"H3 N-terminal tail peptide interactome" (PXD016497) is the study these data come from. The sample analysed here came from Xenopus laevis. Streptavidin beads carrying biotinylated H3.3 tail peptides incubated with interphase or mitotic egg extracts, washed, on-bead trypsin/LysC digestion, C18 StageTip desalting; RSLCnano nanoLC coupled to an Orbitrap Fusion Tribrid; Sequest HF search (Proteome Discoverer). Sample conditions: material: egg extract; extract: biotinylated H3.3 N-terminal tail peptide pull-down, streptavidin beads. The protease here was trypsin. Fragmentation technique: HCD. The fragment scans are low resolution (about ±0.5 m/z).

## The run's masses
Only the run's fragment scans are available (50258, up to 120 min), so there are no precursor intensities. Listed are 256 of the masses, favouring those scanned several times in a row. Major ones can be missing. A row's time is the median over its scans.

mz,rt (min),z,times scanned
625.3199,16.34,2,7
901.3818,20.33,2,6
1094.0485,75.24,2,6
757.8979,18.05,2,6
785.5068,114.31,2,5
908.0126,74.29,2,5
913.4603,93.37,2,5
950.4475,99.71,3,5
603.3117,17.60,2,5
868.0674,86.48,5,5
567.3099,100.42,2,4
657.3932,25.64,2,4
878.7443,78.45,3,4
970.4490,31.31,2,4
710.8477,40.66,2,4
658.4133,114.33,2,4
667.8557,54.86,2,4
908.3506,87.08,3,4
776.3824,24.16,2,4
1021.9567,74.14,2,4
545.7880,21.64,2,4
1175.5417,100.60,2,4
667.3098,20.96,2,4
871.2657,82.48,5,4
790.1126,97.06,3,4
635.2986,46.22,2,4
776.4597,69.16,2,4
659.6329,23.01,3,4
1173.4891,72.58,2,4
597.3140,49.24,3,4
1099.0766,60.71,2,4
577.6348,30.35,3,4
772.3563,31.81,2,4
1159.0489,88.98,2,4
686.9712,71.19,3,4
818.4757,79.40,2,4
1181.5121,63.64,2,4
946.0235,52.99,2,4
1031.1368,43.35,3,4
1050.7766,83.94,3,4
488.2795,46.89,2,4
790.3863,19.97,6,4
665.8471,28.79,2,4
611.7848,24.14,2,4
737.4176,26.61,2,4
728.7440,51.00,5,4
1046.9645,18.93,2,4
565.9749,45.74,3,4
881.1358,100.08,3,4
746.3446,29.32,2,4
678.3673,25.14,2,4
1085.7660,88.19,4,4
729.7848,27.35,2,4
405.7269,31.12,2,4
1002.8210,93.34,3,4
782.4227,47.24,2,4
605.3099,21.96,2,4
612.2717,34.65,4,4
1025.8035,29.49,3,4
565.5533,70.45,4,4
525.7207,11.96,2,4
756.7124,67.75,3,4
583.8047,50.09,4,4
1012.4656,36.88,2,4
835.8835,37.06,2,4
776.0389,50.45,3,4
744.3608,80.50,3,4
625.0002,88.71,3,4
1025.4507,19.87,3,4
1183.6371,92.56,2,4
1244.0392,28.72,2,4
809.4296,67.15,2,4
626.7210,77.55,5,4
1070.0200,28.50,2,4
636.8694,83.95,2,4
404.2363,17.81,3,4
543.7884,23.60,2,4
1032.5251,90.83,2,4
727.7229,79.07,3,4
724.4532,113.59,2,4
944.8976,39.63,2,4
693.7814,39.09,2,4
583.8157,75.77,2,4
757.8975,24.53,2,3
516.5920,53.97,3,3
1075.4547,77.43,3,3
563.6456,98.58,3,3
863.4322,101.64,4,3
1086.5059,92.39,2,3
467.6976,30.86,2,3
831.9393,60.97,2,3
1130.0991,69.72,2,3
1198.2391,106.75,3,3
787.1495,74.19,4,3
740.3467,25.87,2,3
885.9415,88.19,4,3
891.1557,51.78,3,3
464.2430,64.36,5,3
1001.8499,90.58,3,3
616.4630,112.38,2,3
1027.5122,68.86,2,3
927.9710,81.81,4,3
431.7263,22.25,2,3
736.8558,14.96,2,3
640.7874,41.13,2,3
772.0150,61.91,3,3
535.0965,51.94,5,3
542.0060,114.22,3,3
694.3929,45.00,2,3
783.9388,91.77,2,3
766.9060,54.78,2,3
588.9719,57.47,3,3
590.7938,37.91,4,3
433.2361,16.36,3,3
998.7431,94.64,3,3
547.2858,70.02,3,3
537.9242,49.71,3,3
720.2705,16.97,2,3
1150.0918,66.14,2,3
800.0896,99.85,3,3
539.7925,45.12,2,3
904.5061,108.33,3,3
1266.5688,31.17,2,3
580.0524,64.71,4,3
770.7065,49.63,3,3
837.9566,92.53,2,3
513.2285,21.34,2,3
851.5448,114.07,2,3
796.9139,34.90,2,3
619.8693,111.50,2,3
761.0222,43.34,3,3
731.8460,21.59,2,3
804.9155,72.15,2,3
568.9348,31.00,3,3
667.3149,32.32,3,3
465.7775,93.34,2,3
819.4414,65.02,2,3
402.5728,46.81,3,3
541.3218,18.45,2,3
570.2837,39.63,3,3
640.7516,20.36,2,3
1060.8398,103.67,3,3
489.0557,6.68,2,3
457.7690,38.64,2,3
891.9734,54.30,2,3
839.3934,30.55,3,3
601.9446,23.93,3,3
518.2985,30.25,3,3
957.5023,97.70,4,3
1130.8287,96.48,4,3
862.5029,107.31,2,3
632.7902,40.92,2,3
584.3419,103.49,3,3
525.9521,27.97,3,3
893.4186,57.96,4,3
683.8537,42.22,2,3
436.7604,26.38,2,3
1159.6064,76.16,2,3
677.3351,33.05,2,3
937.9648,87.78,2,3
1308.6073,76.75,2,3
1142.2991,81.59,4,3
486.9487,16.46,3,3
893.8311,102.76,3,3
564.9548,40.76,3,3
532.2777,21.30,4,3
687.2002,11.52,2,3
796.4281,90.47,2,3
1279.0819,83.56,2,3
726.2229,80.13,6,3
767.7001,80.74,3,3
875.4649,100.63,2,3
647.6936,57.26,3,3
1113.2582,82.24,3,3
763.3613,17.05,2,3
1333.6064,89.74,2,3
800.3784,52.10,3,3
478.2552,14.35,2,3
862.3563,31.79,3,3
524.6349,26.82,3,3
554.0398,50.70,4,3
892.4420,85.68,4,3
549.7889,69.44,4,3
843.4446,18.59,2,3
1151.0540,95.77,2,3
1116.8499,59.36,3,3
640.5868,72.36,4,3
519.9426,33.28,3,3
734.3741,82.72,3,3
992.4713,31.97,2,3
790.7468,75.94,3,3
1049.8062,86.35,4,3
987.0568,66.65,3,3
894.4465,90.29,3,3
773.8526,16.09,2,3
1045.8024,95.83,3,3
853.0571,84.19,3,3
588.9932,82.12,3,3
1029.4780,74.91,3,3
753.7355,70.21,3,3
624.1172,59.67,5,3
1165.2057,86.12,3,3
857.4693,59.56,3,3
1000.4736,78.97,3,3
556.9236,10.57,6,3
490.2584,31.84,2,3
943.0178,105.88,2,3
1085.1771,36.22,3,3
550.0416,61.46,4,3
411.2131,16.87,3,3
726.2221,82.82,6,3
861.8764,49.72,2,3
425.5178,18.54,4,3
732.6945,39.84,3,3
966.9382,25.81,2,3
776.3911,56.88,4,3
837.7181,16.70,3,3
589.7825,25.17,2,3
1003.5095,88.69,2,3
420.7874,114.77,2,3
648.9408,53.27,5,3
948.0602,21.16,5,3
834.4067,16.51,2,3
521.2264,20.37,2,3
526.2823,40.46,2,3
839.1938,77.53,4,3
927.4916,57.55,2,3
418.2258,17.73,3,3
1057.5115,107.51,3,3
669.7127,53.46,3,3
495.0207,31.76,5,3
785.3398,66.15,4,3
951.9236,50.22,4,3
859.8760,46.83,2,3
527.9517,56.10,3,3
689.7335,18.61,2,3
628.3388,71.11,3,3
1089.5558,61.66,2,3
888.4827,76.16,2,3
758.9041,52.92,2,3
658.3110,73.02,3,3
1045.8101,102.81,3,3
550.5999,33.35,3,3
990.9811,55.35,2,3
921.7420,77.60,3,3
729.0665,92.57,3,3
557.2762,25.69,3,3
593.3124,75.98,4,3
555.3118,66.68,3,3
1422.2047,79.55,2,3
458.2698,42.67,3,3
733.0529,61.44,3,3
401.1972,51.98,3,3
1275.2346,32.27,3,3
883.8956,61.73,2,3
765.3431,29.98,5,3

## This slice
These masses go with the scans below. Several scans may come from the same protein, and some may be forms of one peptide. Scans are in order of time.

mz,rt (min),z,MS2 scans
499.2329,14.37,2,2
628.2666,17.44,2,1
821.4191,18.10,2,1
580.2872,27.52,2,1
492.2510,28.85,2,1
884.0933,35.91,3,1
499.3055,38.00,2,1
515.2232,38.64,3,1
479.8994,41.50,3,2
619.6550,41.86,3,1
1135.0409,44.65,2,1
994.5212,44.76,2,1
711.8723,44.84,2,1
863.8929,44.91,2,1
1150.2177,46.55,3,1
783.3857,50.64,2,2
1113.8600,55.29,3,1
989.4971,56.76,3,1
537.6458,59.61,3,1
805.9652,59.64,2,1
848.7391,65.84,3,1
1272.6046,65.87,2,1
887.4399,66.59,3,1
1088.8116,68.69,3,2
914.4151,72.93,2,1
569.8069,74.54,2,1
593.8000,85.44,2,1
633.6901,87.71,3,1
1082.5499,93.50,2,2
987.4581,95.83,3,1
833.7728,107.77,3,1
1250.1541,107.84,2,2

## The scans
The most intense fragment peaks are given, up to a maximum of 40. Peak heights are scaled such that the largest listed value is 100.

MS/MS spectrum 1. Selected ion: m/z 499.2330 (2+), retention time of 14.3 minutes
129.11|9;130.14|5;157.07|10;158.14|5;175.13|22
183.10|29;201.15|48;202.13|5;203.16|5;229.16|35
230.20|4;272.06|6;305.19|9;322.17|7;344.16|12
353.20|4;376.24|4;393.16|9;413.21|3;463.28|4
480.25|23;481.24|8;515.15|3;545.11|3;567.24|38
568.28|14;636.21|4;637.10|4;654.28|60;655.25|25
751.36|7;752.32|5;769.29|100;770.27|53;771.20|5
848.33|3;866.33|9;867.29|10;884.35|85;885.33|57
Assignment: LDDSSSAFR
ID confidence: 99%
Also possible: none found
Assignments: 157.07 (y1-H2O+), 175.13 (y1+), 201.15 (a2+), 229.16 (b2+), 305.19 (y2-NH3+), 322.17 (y2+), 344.16 (b3+), 393.16 (y3+), 413.21 (b4-H2O+), 463.28 (y4-NH3+), 480.25 (y4+), 481.24 (y4+ isotope), 567.24 (y5+), 568.28 (y5+ isotope), 636.21 (y6-H2O+), 654.28 (y6+), 655.25 (y6+ isotope), 751.36 (y7-H2O+), 769.29 (y7+), 770.27 (y7+ isotope), 866.33 (y8-H2O+), 867.29 (y8-NH3+), 884.35 (y8+), 885.33 (y8+ isotope)

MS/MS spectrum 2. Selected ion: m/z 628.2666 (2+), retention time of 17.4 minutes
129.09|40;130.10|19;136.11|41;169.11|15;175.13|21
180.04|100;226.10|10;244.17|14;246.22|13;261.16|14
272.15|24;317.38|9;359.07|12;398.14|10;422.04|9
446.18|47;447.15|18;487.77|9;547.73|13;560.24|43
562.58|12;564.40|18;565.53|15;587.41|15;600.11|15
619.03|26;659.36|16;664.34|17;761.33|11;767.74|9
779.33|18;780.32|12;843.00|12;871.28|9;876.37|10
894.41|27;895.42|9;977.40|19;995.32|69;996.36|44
Assignment: LM[Oxidation]TDDW[Dioxidation]SSPR
ID confidence: 90%
Also possible: none found
Assignments: 175.13 (y1+), 261.16 (b2+), 272.15 (y2+), 359.07 (y3+), 446.18 (y4+), 447.15 (y4+ isotope), 664.34 (y5+), 761.33 (y6-H2O+), 779.33 (y6+), 876.37 (y7-H2O+), 894.41 (y7+), 895.42 (y7+ isotope), 977.40 (y8-H2O+), 995.32 (y8+), 996.36 (y8+ isotope)

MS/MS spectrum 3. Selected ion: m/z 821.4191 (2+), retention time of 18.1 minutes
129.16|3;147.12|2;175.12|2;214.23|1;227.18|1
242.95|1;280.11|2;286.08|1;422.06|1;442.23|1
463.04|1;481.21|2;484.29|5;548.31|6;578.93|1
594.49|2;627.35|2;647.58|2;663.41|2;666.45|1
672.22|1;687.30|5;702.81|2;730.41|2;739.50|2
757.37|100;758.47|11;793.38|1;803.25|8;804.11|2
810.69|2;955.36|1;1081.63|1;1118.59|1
Assignment: ERFPLNQVPEEQR
ID confidence: 35%
Also possible: KTDPSASVQRANPDR, probability 15%
Assignments under the best match: 175.12 (y1+), 757.37 (y6+), 758.47 (y6+ isotope)

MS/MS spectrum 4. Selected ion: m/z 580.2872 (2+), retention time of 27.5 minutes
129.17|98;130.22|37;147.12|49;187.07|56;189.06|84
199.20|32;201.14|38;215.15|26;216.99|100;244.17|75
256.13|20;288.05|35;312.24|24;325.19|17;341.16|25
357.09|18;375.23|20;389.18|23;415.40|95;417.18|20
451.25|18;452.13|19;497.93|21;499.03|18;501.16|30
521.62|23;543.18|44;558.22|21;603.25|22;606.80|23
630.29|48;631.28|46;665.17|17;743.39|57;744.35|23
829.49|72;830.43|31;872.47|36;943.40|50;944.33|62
Assignment: SEAEISPAMPK
ID confidence: 99%
Also possible: none found
Assignments: 147.12 (y1+), 189.06 (a2+), 216.99 (b2+), 244.17 (y2+), 288.05 (b3+), 357.09 (y3-H2O+), 375.23 (y3+), 389.18 (a4+), 417.18 (b4+), 543.18 (y5+), 630.29 (y6+), 743.39 (y7+), 744.35 (y7+ isotope), 872.47 (y8+), 943.40 (y9+)

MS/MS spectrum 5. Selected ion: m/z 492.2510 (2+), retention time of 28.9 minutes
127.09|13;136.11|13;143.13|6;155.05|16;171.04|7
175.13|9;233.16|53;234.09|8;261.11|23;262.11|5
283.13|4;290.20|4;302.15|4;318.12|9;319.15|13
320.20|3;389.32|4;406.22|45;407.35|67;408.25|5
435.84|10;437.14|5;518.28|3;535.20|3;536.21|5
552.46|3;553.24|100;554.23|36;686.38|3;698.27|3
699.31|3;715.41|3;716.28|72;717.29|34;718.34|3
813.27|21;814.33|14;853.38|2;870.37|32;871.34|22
Assignment: LGPYFSGSR
ID confidence: 99%
Also possible: none found
Assignments: 136.11 (imm Y), 143.13 (a2+), 171.04 (b2+), 175.13 (y1+), 262.11 (y2+), 302.15 (y3-NH3+), 319.15 (y3+), 406.22 (y4+), 407.35 (y7++), 435.84 (y8++), 535.20 (y5-H2O+), 536.21 (y5-NH3+), 553.24 (y5+), 554.23 (y5+ isotope), 698.27 (y6-H2O+), 716.28 (y6+), 717.29 (y6+ isotope), 813.27 (y7+), 814.33 (y7+ isotope), 853.38 (y8-NH3+), 870.37 (y8+), 871.34 (y8+ isotope)

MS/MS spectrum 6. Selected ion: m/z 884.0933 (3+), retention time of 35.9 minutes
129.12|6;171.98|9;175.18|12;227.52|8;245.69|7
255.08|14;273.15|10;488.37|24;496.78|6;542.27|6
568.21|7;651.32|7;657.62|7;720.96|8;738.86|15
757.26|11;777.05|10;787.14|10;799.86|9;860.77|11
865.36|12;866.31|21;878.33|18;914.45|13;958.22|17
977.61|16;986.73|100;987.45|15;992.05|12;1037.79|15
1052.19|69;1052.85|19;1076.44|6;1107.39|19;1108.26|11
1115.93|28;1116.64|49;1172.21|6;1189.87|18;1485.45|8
Assignment: GNTFQMGSSSTHTRPTGSNVDSLLR
ID confidence: 90%
Also possible: none found
Assignments: 171.98 (b2+), 175.18 (y1+), 255.08 (b3-H2O+), 273.15 (b3+), 488.37 (y4+), 651.32 (a6+), 777.05 (y14++), 865.36 (y24+++ or b17-H2O++), 878.33 (precursor-H2O+++), 914.45 (y17++), 958.22 (y18++), 977.61 (y19-H2O++), 986.73 (y19++), 1052.19 (y20++), 1115.93 (y21++), 1189.87 (y22++)

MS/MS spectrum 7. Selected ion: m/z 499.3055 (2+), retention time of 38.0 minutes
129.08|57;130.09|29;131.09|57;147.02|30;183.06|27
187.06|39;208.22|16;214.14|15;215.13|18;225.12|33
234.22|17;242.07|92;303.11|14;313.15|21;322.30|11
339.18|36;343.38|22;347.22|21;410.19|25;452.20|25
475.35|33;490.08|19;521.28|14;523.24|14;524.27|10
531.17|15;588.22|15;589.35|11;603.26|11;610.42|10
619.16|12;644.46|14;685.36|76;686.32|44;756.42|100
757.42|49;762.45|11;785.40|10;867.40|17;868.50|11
Assignment: LQAPIQLSK
ID confidence: 99%
Also possible: none found
Assignments: 129.08 (y1-H2O+), 147.02 (y1+), 214.14 (a2+), 225.12 (b2-NH3+), 234.22 (y2+), 242.07 (b2+), 313.15 (b3+), 343.38 (y6++), 347.22 (y3+), 410.19 (b4+), 475.35 (y4+), 490.08 (precursor-H2O++), 523.24 (b5+), 588.22 (y5+), 685.36 (y6+), 686.32 (y6+ isotope), 756.42 (y7+), 757.42 (y7+ isotope)

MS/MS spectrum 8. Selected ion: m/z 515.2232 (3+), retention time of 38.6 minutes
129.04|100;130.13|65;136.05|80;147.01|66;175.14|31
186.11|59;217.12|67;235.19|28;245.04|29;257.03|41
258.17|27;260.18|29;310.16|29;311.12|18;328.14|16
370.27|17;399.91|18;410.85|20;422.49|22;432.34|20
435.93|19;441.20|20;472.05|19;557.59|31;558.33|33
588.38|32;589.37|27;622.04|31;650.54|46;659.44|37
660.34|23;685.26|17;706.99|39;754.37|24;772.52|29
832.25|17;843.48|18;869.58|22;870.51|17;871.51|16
Assignment: MLSNEHFEDYMK
ID confidence: 99%
Also possible: none found
Assignments: 129.04 (y1-H2O+), 136.05 (imm Y), 147.01 (y1+), 217.12 (a2+), 245.04 (b2+), 260.18 (y2-H2O+), 441.20 (y3+), 650.54 (y10++), 685.26 (y5+), 706.99 (y11++), 832.25 (y6+)

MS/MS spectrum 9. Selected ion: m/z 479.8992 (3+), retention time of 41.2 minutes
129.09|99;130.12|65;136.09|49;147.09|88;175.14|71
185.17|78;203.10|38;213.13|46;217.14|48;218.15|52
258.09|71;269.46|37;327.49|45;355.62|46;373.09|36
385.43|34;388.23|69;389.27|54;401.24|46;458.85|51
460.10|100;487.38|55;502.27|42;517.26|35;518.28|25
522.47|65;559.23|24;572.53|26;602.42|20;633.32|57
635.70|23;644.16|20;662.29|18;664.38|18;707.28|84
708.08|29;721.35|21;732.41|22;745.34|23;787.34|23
Assignment: M[Oxidation]FAVHDGFEGLAK
ID confidence: 99%
Also possible: none found
Assignments: 129.09 (y1-H2O+), 147.09 (y1+), 218.15 (y2+), 388.23 (y4+), 487.38 (y9++), 517.26 (y5+), 572.53 (y11++), 664.38 (y6+), 721.35 (y7+)

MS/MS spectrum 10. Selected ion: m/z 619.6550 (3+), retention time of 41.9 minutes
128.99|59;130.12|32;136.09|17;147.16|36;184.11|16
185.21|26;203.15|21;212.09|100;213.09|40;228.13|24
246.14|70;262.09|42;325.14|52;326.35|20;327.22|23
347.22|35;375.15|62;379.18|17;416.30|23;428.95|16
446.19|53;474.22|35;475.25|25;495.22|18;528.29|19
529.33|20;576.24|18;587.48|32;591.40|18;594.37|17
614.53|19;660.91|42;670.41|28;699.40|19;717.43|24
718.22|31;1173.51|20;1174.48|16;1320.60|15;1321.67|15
Assignment: PNIVLFSGSSHQDLSQK
ID confidence: 99%
Also possible: none found
Assignments: 128.99 (y1-H2O+), 147.16 (y1+), 184.11 (a2+), 212.09 (b2+), 325.14 (b3+), 475.25 (y4+), 587.48 (y11++), 660.91 (y12++), 717.43 (y13++), 718.22 (y6+), 1173.51 (y11+), 1174.48 (y11+ isotope), 1320.60 (y12+), 1321.67 (y12+ isotope)

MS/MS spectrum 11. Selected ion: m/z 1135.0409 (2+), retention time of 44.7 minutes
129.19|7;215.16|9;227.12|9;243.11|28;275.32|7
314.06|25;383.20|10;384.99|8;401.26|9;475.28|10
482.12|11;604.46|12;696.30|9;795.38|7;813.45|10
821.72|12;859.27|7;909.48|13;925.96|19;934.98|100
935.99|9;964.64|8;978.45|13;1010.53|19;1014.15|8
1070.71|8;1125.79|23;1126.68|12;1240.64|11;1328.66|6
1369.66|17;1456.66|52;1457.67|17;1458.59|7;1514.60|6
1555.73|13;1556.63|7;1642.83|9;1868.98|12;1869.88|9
Assignment: LEASPESVSEDDTGTFESLKK
ID confidence: 99%
Also possible: none found
Assignments: 129.19 (y1-H2O+), 215.16 (a2+), 243.11 (b2+), 275.32 (y2+), 314.06 (b3+), 383.20 (b4-H2O+), 401.26 (b4+), 475.28 (y4+), 604.46 (y5+), 696.30 (b7-H2O+), 795.38 (b8-H2O+), 813.45 (b8+), 821.72 (y15++), 909.48 (y8+), 925.96 (y17-H2O++), 934.98 (y17++), 978.45 (y18++), 1010.53 (y9+), 1014.15 (y19++), 1240.64 (y11+), 1369.66 (y12+), 1456.66 (y13+), 1457.67 (y13+ isotope), 1555.73 (y14+), 1556.63 (y14+ isotope), 1642.83 (y15+), 1868.98 (y17+), 1869.88 (y17+ isotope)

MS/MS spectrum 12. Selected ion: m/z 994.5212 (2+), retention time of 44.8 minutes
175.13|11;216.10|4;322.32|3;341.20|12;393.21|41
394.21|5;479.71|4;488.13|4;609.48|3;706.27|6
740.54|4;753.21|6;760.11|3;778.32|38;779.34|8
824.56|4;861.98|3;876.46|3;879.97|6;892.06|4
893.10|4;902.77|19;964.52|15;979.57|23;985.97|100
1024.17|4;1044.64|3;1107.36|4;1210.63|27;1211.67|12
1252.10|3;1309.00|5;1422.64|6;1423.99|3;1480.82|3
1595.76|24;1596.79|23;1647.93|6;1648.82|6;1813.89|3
Assignment: SPRPQPDKLQFSVDAFR
ID confidence: 99%
Also possible: none found
Assignments: 175.13 (y1+), 322.32 (y2+), 341.20 (b3+), 393.21 (y3+), 394.21 (y3+ isotope), 778.32 (b7+), 779.34 (b7+ isotope), 902.77 (y15++), 985.97 (precursor-H2O++), 1210.63 (y10+), 1211.67 (y10+ isotope), 1422.64 (y12+), 1480.82 (b13+), 1595.76 (b14+), 1596.79 (b14+ isotope), 1647.93 (y14+), 1813.89 (b16+)

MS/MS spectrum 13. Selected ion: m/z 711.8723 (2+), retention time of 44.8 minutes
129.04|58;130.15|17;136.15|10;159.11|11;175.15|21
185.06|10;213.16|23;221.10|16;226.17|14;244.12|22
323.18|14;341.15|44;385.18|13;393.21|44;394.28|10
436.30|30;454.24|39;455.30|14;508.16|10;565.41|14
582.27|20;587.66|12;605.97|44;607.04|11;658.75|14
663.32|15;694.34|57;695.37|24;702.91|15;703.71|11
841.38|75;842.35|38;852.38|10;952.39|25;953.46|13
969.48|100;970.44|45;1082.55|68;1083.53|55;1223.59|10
Compared with scan 12, the neutral mass is about 565.30 Da lighter. The peaks in common include scan 12's y1+ and y3+. Shifted by that mass: that scan's b7+ to 213.16 (b2+ here), y14+ to 1082.55 (y9+ here).
Assignment: PDKLQFSVDAFR
ID confidence: 99%
Also possible: none found
Assignments: 175.15 (y1+), 185.06 (a2+), 213.16 (b2+), 323.18 (b3-H2O+), 341.15 (b3+), 393.21 (y3+), 394.28 (y3+ isotope), 436.30 (b4-H2O+), 454.24 (b4+), 455.30 (b4+ isotope), 508.16 (y4+), 565.41 (b5-NH3+), 582.27 (b5+), 605.97 (y10++), 663.32 (y11++), 694.34 (y6+), 695.37 (y6+ isotope), 702.91 (precursor-H2O++), 841.38 (y7+), 842.35 (y7+ isotope), 952.39 (y8-NH3+), 953.46 (y8-NH3+ isotope), 969.48 (y8+), 970.44 (y8+ isotope), 1082.55 (y9+), 1083.53 (y9+ isotope)

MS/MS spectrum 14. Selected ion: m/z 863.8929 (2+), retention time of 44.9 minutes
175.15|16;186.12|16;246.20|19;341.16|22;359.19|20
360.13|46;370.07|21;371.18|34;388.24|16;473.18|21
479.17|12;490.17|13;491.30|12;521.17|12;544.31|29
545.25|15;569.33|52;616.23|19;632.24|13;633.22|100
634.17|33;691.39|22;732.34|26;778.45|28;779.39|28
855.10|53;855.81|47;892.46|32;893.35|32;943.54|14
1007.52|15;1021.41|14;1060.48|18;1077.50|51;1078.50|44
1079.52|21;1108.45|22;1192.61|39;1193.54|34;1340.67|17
Assignment: QGSDFDGQNSFAINAR
ID confidence: 50%
Also possible: QGSDFDGQNSFALNAR, probability 50%
Assignments under the best match: 175.15 (y1+), 186.12 (b2+), 246.20 (y2+), 360.13 (y3+), 370.07 (b4-H2O+), 371.18 (b4-NH3+), 388.24 (b4+), 473.18 (y4+), 544.31 (y5+), 632.24 (b6-H2O+), 633.22 (b6-NH3+), 634.17 (b6-NH3+ isotope), 691.39 (y6+), 778.45 (y7+), 855.10 (precursor-H2O++), 855.81 (precursor-NH3++), 892.46 (y8+), 1060.48 (y10-NH3+), 1077.50 (y10+), 1078.50 (y10+ isotope), 1192.61 (y11+), 1193.54 (y11+ isotope)

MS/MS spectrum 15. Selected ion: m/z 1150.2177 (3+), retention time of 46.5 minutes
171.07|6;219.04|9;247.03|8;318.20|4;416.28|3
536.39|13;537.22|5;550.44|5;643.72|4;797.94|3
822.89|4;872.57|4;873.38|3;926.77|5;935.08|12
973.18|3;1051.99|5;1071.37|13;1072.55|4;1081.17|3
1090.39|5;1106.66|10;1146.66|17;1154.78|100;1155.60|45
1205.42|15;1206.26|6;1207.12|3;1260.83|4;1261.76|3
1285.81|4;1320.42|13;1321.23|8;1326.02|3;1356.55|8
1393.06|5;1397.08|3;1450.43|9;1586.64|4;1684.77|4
Assignment: VFTSDSTATETPPSGTPQGETALTPEENREGIK picked at isotope +1
ID confidence: 80%
Also possible: VFTSDSTATETPPSGTPQ[Deamidated]GETALTPEENREGIK, probability 5%
Assignments under the best match: 219.04 (a2+), 247.03 (b2+), 536.39 (y9++), 643.72 (y11++), 935.08 (y17++), 1071.37 (y9+), 1072.55 (y9+ isotope), 1154.78 (y22++), 1205.42 (y23++), 1320.42 (y25++), 1356.55 (y12+), 1397.08 (y27-H2O++), 1586.64 (y14+)

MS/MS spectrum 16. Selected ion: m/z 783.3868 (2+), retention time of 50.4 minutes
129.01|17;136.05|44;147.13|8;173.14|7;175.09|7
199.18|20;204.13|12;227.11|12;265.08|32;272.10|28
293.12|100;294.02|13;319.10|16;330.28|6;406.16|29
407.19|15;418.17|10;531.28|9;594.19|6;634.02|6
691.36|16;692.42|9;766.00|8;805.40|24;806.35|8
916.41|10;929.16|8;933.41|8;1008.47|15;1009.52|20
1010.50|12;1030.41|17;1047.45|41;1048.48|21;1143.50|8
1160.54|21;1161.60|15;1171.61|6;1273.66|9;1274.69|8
Assignment: YEIINQNGCLVDGK
ID confidence: 99%
Also possible: none found
Assignments: 129.01 (y1-H2O+), 147.13 (y1+), 204.13 (y2+), 265.08 (a2+), 293.12 (b2+), 319.10 (y3+), 406.16 (b3+), 418.17 (y4+), 531.28 (y5+), 691.36 (y7+), 805.40 (y8+), 806.35 (y8+ isotope), 916.41 (y9-NH3+), 933.41 (y9+), 1030.41 (y10-NH3+), 1047.45 (y10+), 1048.48 (y10+ isotope), 1143.50 (y11-NH3+), 1160.54 (y11+), 1161.60 (y11+ isotope), 1273.66 (y12+), 1274.69 (y12+ isotope)

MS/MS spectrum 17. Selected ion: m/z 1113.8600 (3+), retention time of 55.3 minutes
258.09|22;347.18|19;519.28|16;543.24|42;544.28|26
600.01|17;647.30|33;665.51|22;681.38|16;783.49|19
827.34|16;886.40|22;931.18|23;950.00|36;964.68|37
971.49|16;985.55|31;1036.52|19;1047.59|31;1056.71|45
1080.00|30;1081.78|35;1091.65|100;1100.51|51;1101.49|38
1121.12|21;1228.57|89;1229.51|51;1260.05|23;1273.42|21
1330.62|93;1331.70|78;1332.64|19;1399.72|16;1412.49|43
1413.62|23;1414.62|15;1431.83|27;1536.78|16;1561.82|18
Assignment: REEQPMDVDQPSPAAQETPSVATEVTQAAEK
ID confidence: 90%
Also possible: none found
Assignments: 258.09 (y2-H2O+ or a2+), 347.18 (y3+), 543.24 (b4+), 647.30 (y6+), 886.40 (b7+), 964.68 (y19++), 985.55 (b8+), 1047.59 (y10+), 1056.71 (y21++), 1100.51 (b9+), 1101.49 (b9+ isotope), 1228.57 (b10+), 1229.51 (b10+ isotope), 1330.62 (y13+), 1331.70 (y13+ isotope), 1412.49 (b12+), 1413.62 (b12+ isotope), 1431.83 (y14+)

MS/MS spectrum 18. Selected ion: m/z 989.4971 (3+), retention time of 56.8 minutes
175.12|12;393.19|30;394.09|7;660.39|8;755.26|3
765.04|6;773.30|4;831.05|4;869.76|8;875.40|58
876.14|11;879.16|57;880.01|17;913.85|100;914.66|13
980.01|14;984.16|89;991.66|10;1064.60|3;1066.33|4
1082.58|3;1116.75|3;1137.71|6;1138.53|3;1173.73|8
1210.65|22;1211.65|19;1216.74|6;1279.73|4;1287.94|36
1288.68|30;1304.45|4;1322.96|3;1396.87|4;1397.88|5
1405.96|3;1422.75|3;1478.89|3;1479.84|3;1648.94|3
Relative to scan 12, the neutral mass is about 978.44 Da heavier. Recurring here: scan 12's y1+, y3+, y10+ and y12+.
Assignment: LDDSSSAFRSPRPQPDKLQFSVDAFR
ID confidence: 90%
Also possible: none found
Assignments: 175.12 (y1+), 393.19 (y3+), 394.09 (y3+ isotope), 660.39 (b12++), 773.30 (b14++), 869.76 (b16-H2O++ or y23-NH3+++), 875.40 (y23+++), 879.16 (b16++), 913.85 (y24+++), 1064.60 (y9-H2O+), 1066.33 (b10+), 1082.58 (y9+), 1210.65 (y10+), 1211.65 (y10+ isotope), 1287.94 (b23++), 1322.96 (b24++), 1396.87 (b25++), 1422.75 (y12+)

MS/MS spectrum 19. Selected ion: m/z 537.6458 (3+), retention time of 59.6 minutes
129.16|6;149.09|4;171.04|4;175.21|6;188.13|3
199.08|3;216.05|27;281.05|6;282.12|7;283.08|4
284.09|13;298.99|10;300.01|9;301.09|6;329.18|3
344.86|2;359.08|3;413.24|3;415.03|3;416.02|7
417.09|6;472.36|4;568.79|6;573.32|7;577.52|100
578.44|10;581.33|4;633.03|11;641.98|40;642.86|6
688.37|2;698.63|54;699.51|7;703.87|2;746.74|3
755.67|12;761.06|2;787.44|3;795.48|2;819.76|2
Assignment: TNIEPLRVDTLIAR
ID confidence: 99%
Also possible: none found
Assignments: 175.21 (y1+), 188.13 (a2+), 199.08 (b2-NH3+), 216.05 (b2+), 329.18 (b3+), 359.08 (y3+), 573.32 (y5+), 577.52 (y10++), 633.03 (y11-H2O++), 641.98 (y11++), 688.37 (y6+), 698.63 (y12++), 755.67 (y13++), 787.44 (y7+)

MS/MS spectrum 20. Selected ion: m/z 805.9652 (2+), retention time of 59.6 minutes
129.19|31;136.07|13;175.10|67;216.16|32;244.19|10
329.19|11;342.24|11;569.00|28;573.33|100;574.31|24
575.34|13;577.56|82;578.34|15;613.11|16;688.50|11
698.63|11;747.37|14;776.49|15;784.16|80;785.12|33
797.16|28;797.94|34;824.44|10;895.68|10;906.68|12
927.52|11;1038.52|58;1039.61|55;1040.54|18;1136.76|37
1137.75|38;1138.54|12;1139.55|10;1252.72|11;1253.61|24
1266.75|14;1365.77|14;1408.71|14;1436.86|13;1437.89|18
The same neutral mass as scan 19, at another charge and at about the same time. Shared peaks include scan 19's b2+, b3+, y1+, y5+, y6+, y10++ and y12++.
Assignment: TNIEPLRVDTLIAR
ID confidence: 99%
Also possible: none found
Assignments: 175.10 (y1+), 216.16 (b2+), 329.19 (b3+), 342.24 (y3-NH3+), 573.33 (y5+), 574.31 (y5+ isotope), 577.56 (y10++), 688.50 (y6+), 698.63 (y12++), 797.16 (precursor-H2O++), 797.94 (precursor-NH3++), 824.44 (b7+), 1038.52 (b9+), 1252.72 (b11+), 1365.77 (b12+), 1436.86 (b13+)

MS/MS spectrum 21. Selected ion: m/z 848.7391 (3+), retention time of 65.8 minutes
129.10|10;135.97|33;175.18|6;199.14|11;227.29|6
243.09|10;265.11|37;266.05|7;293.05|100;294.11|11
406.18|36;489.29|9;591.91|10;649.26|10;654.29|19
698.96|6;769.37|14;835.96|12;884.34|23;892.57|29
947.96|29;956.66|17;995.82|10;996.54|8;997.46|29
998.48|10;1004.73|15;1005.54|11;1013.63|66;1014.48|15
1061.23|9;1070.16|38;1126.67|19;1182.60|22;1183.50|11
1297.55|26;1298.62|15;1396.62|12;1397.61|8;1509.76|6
Relative to scan 16, this peptide measures about 978.44 Da heavier. Shared peaks include scan 16's b2+ and b3+. Shifted by that mass: that scan's y2+ to 1182.60 (y11+ here), y3+ to 1297.55 (y12+ here), y4+ to 1396.62 (y13+ here), y5+ to 1509.76 (y14+ here).
Assignment: YEIINQNGCLVDGKLDDSSSAFR
ID confidence: 99%
Also possible: none found
Assignments: 135.97 (imm Y), 175.18 (y1+), 265.11 (a2+), 293.05 (b2+), 406.18 (b3+), 591.91 (y11++), 649.26 (y12++), 654.29 (y6+), 698.96 (y13++), 769.37 (y7+), 884.34 (y8+), 892.57 (y17++), 956.66 (y18++), 997.46 (y9+), 998.48 (y9+ isotope), 1013.63 (y19++), 1070.16 (y20++), 1126.67 (y21++), 1182.60 (y11+), 1183.50 (y11+ isotope), 1297.55 (y12+), 1298.62 (y12+ isotope), 1396.62 (y13+), 1397.61 (y13+ isotope), 1509.76 (y14+)

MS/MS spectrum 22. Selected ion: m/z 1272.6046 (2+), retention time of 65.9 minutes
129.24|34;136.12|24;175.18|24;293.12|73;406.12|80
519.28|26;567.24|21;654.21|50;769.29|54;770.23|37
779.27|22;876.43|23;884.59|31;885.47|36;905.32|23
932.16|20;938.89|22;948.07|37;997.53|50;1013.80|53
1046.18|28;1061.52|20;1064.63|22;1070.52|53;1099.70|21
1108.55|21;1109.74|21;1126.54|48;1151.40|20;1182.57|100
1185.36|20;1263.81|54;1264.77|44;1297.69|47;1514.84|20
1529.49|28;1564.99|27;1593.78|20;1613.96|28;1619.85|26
Same neutral mass as scan 21, at another charge and at about the same time. Shared peaks include that scan's y6+, y7+, y8+, y9+, y11+, y12+, y19++ and y21++.
Assignment: YEIINQNGCLVDGKLDDSSSAFR
ID confidence: 99%
Also possible: none found
Assignments: 175.18 (y1+), 293.12 (b2+), 406.12 (b3+), 519.28 (b4+), 567.24 (y5+), 654.21 (y6+), 769.29 (y7+), 884.59 (y8+), 932.16 (b8+), 997.53 (y9+), 1013.80 (y19++), 1108.55 (y10-NH3+), 1126.54 (y21++), 1182.57 (y11+), 1263.81 (precursor-H2O++), 1297.69 (y12+)

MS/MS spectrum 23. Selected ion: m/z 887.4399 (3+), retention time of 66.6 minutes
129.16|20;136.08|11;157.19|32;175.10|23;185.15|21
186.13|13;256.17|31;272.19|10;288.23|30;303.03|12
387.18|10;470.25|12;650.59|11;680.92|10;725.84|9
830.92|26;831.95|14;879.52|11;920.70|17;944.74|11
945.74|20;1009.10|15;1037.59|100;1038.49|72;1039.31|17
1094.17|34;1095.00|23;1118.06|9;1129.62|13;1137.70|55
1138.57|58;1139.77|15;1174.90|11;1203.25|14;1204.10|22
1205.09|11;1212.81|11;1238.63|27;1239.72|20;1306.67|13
Assignment: AIAMSLGQDITMEQRAELPEETAR
ID confidence: 90%
Also possible: none found
Assignments: 157.19 (a2+ or y1-H2O+), 175.10 (y1+), 185.15 (b2+), 256.17 (b3+), 387.18 (b4+), 650.59 (y11++), 830.92 (y14++), 944.74 (y16++ or y8+), 1009.10 (y17++), 1037.59 (y18++), 1094.17 (y19++), 1137.70 (y20++), 1203.25 (y21++), 1238.63 (y22++)

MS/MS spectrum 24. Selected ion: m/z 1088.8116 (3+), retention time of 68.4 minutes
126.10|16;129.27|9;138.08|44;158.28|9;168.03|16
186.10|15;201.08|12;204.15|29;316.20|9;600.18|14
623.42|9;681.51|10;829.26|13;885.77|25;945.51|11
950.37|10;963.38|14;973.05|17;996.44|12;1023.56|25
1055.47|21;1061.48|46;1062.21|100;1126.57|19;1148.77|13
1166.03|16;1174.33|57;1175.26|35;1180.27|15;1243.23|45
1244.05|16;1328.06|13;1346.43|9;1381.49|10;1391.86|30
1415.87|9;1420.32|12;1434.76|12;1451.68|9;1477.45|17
Assignment: no peptide assigned

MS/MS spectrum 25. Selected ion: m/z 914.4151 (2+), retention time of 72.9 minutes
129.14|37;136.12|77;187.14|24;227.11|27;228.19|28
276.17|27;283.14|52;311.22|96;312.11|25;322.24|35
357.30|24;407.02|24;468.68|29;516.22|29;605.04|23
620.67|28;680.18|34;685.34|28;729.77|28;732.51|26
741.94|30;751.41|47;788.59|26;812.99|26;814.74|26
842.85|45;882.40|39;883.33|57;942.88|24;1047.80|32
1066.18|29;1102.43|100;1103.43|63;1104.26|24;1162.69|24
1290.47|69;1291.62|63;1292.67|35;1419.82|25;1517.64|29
Assignment: YFVQGMGYMASSVMTR
ID confidence: 99%
Also possible: none found
Assignments: 276.17 (y2+), 283.14 (a2+), 311.22 (b2+), 407.02 (y3+), 680.18 (y6+), 751.41 (y7+), 882.40 (y8+), 1102.43 (y10+), 1103.43 (y10+ isotope), 1290.47 (y12+), 1291.62 (y12+ isotope), 1517.64 (y14+)

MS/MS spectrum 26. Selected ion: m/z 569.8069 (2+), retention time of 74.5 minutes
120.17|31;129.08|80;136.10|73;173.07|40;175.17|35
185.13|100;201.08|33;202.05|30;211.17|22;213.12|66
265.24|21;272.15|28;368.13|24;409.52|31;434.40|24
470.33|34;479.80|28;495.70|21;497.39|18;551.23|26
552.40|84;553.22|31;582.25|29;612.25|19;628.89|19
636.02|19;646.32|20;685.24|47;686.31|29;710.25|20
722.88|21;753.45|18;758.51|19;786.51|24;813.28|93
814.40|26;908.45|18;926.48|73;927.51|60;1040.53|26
Assignment: VLIQCFYPR
ID confidence: 99%
Also possible: none found
Assignments: 120.17 (imm F), 136.10 (imm Y), 175.17 (y1+), 185.13 (a2+), 213.12 (b2+), 272.15 (y2+), 582.25 (y4+), 685.24 (y5+), 813.28 (y6+), 814.40 (y6+ isotope), 908.45 (y7-H2O+), 926.48 (y7+)

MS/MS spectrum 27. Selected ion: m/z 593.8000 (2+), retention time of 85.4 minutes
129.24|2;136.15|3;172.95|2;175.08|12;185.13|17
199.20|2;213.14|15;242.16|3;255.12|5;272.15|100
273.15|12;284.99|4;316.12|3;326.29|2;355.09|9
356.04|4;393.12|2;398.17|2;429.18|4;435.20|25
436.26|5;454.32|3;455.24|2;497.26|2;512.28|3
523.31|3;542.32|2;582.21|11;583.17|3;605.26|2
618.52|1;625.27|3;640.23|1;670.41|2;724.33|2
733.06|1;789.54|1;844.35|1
Relative to scan 26, the neutral mass is about 47.99 Da heavier. Recurring here: scan 26's b2+, y1+, y2+ and y4+.
Assignment: VLIQC[Trioxidation]FYPR
ID confidence: 90%
Also possible: none found
Assignments: 136.15 (imm Y), 175.08 (y1+), 185.13 (a2+), 213.14 (b2+), 255.12 (y2-NH3+), 272.15 (y2+), 326.29 (b3+), 435.20 (y3+), 454.32 (b4+), 582.21 (y4+), 583.17 (y4+ isotope), 605.26 (b5+)

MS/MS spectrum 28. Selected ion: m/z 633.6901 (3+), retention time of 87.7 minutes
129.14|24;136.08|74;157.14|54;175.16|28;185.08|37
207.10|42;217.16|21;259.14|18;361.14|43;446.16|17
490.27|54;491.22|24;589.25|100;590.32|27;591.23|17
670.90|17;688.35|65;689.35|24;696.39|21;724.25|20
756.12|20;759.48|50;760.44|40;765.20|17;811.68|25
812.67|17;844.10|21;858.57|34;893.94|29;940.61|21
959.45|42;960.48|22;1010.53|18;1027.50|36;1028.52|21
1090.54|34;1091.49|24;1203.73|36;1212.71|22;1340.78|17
Assignment: IAFVQHLMSLAVVESVR
ID confidence: 99%
Also possible: none found
Assignments: 157.14 (a2+), 175.16 (y1+), 185.08 (b2+), 361.14 (y3+), 490.27 (y4+), 491.22 (y4+ isotope), 589.25 (y5+), 590.32 (y5+ isotope), 670.90 (y12++), 688.35 (y6+), 689.35 (y6+ isotope), 696.39 (b6+), 759.48 (y7+), 893.94 (y16++), 940.61 (b8+), 959.45 (y9+), 960.48 (y9+ isotope), 1027.50 (b9+), 1028.52 (b9+ isotope), 1090.54 (y10+), 1091.49 (y10+ isotope), 1203.73 (y11+), 1340.78 (y12+)

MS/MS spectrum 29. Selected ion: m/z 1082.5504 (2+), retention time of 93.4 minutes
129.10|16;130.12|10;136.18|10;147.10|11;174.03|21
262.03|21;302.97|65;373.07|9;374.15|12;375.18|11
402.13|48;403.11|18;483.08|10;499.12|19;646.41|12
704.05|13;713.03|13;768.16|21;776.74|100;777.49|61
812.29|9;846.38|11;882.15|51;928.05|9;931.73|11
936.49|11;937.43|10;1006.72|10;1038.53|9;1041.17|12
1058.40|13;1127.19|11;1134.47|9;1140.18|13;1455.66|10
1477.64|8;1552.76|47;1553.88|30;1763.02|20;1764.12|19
Assignment: [Acetyl]-MEVPLPPEDQELRNVIDK
ID confidence: 99%
Also possible: none found
Assignments: 129.10 (y1-H2O+), 147.10 (y1+), 174.03 (b1+), 262.03 (y2+), 302.97 (b2+), 374.15 (a3+), 375.18 (y3+), 402.13 (b3+), 403.11 (b3+ isotope), 499.12 (b4+), 776.74 (y13++), 882.15 (y15++), 931.73 (y16++), 1455.66 (y12+), 1552.76 (y13+), 1553.88 (y13+ isotope), 1763.02 (y15+), 1764.12 (y15+ isotope)

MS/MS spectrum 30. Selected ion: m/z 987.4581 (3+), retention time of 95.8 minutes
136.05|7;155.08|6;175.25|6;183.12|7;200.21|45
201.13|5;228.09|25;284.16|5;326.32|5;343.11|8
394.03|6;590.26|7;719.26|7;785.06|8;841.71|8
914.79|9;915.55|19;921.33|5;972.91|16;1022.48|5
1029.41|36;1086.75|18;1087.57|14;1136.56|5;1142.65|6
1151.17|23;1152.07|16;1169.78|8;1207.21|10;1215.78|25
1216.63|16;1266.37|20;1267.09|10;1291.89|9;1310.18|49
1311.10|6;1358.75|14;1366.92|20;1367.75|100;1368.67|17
Assignment: NLDSTEEDLDFLRDQFTTTEVNMAR
ID confidence: 99%
Also possible: none found
Assignments: 175.25 (y1+), 200.21 (a2+), 228.09 (b2+), 343.11 (b3+), 590.26 (y5+), 719.26 (y6+), 785.06 (y13++), 841.71 (y14++), 914.79 (y15++), 921.33 (y8+), 972.91 (y16++), 1022.48 (y9+), 1029.41 (y17++), 1086.75 (y18++), 1151.17 (y19++), 1215.78 (y20++), 1266.37 (y21++), 1366.92 (y23++)

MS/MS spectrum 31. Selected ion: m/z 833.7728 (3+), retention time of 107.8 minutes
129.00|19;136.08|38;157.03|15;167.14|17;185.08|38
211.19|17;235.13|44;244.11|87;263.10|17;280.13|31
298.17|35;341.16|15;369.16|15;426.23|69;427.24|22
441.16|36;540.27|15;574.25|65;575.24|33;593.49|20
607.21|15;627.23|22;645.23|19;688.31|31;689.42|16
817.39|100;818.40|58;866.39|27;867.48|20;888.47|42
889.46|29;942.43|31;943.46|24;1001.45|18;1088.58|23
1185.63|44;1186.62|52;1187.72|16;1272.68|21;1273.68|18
Assignment: VYPSLQPDIDVSPSLAPLFTDPK
ID confidence: 90%
Also possible: none found
Assignments: 129.00 (y1-H2O+), 136.08 (imm Y), 235.13 (a2+), 244.11 (y2+), 263.10 (b2+), 341.16 (y3-H2O+), 593.49 (y11++), 607.21 (y5+), 688.31 (b6+), 689.42 (b6+ isotope), 817.39 (y7+), 818.40 (y7+ isotope), 888.47 (y8+), 889.46 (y8+ isotope), 1001.45 (y9+), 1088.58 (y10+), 1185.63 (y11+), 1272.68 (y12+), 1273.68 (y12+ isotope)

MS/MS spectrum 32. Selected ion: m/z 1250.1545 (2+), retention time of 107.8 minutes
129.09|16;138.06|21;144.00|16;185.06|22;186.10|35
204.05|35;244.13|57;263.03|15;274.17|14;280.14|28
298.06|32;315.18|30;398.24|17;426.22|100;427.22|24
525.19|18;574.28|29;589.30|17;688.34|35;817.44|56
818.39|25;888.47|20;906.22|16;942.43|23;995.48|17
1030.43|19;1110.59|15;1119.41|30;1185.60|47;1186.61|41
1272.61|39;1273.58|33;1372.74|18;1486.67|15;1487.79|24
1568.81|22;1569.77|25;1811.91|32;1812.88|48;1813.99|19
Same neutral mass as scan 31, in a different charge state and at about the same time. The peaks in common include that scan's b2+, b6+, y2+, y7+, y8+, y11+ and y12+.
Assignment: VYPSLQPDIDVSPSLAPLFTDPK
ID confidence: 90%
Also possible: none found
Assignments: 129.09 (y1-H2O+), 244.13 (y2+), 263.03 (b2+), 589.30 (y5-H2O+), 688.34 (b6+), 817.44 (y7+), 818.39 (y7+ isotope), 888.47 (y8+), 995.48 (b9-H2O+), 1110.59 (b10-H2O+), 1119.41 (y21++), 1185.60 (y11+), 1186.61 (y11+ isotope), 1272.61 (y12+), 1273.58 (y12+ isotope), 1486.67 (y14+), 1811.91 (y17+)

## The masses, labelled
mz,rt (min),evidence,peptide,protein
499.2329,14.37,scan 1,LDDSSSAFR,zp3.S
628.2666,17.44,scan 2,LM[Oxidation]TDDW[Dioxidation]SSPR,zp3.S
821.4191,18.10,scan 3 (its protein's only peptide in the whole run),ERFPLNQVPEEQR (only a guess),"dlgap4.S, if the peptide is right (rests on one peptide)"
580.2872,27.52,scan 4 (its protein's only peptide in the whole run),SEAEISPAMPK,cbx2.L (rests on one peptide)
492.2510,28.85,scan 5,LGPYFSGSR,zp3.S
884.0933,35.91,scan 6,GNTFQMGSSSTHTRPTGSNVDSLLR,E3 ubiquitin-protein ligase HUWE1 (A0A8J1LIZ5)
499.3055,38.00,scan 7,LQAPIQLSK,ATP-binding cassette sub-family F member 3 (Q7ZX02)
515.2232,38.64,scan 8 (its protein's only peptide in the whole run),MLSNEHFEDYMK,Cytosolic fatty-acid binding proteins domain-containing protein (A0A974CYF3) (rests on one peptide)
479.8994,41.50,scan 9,M[Oxidation]FAVHDGFEGLAK,pfkm.S
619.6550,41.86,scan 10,PNIVLFSGSSHQDLSQK,prps2.S
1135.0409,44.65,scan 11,LEASPESVSEDDTGTFESLKK,hlcs.L
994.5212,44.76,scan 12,SPRPQPDKLQFSVDAFR,zp3.S
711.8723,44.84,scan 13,PDKLQFSVDAFR,zp3.S
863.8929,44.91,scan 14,QGSDFDGQNSFAINAR (I or L uncertain),E3 ubiquitin-protein ligase HUWE1 (A0A8J1LIZ5)
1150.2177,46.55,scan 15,VFTSDSTATETPPSGTPQGETALTPEENREGIK picked at isotope +1 (uncertain),E3 ubiquitin-protein ligase HUWE1 (A0A8J1LIZ5)
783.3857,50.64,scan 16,YEIINQNGCLVDGK,zp3.S
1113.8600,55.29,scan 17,REEQPMDVDQPSPAAQETPSVATEVTQAAEK,E3 ubiquitin-protein ligase HUWE1 (A0A8J1LIZ5)
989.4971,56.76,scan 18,LDDSSSAFRSPRPQPDKLQFSVDAFR,zp3.S
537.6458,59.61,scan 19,TNIEPLRVDTLIAR,hlcs.L
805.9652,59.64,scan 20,TNIEPLRVDTLIAR,hlcs.L
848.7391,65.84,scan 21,YEIINQNGCLVDGKLDDSSSAFR,zp3.S
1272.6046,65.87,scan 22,YEIINQNGCLVDGKLDDSSSAFR,zp3.S
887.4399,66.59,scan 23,AIAMSLGQDITMEQRAELPEETAR,E3 ubiquitin-protein ligase HUWE1 (A0A8J1LIZ5)
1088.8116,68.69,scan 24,not assigned,-
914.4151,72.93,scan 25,YFVQGMGYMASSVMTR,ndrg2
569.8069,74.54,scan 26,VLIQCFYPR,zp3.S
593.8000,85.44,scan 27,VLIQC[Trioxidation]FYPR,zp3.S
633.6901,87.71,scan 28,IAFVQHLMSLAVVESVR,hlcs.L
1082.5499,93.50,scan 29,[Acetyl]-MEVPLPPEDQELRNVIDK,cherp.L
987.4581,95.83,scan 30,NLDSTEEDLDFLRDQFTTTEVNMAR,Prefoldin subunit 3 (A0A974H786)
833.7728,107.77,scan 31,VYPSLQPDIDVSPSLAPLFTDPK,hlcs.L
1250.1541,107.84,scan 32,VYPSLQPDIDVSPSLAPLFTDPK,hlcs.L

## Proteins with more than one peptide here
- Scans 1, 2, 5, 12, 13, 16, 18, 21, 22, 26 and 27: 9 peptides of Zona pellucida sperm-binding protein 3 (zp3.S, Q91728). These scans cover residues 163-171, 203-212, 258-297 and 365-373 of its 460 residues.
- Scans 6, 14, 15, 17 and 23: 5 peptides of E3 ubiquitin-protein ligase HUWE1 (LOC108704466, A0A8J1LIZ5). These scans cover residues 1423-1446, 2043-2091, 3194-3218 and 3820-3850 of its 4389 residues.
- Scans 11, 19, 20, 28, 31 and 32: 4 peptides of Biotin--protein ligase (hlcs.L, A0A1L8HCG6). These scans cover residues 463-483, 550-572, 666-682 and 754-767 of its 853 residues.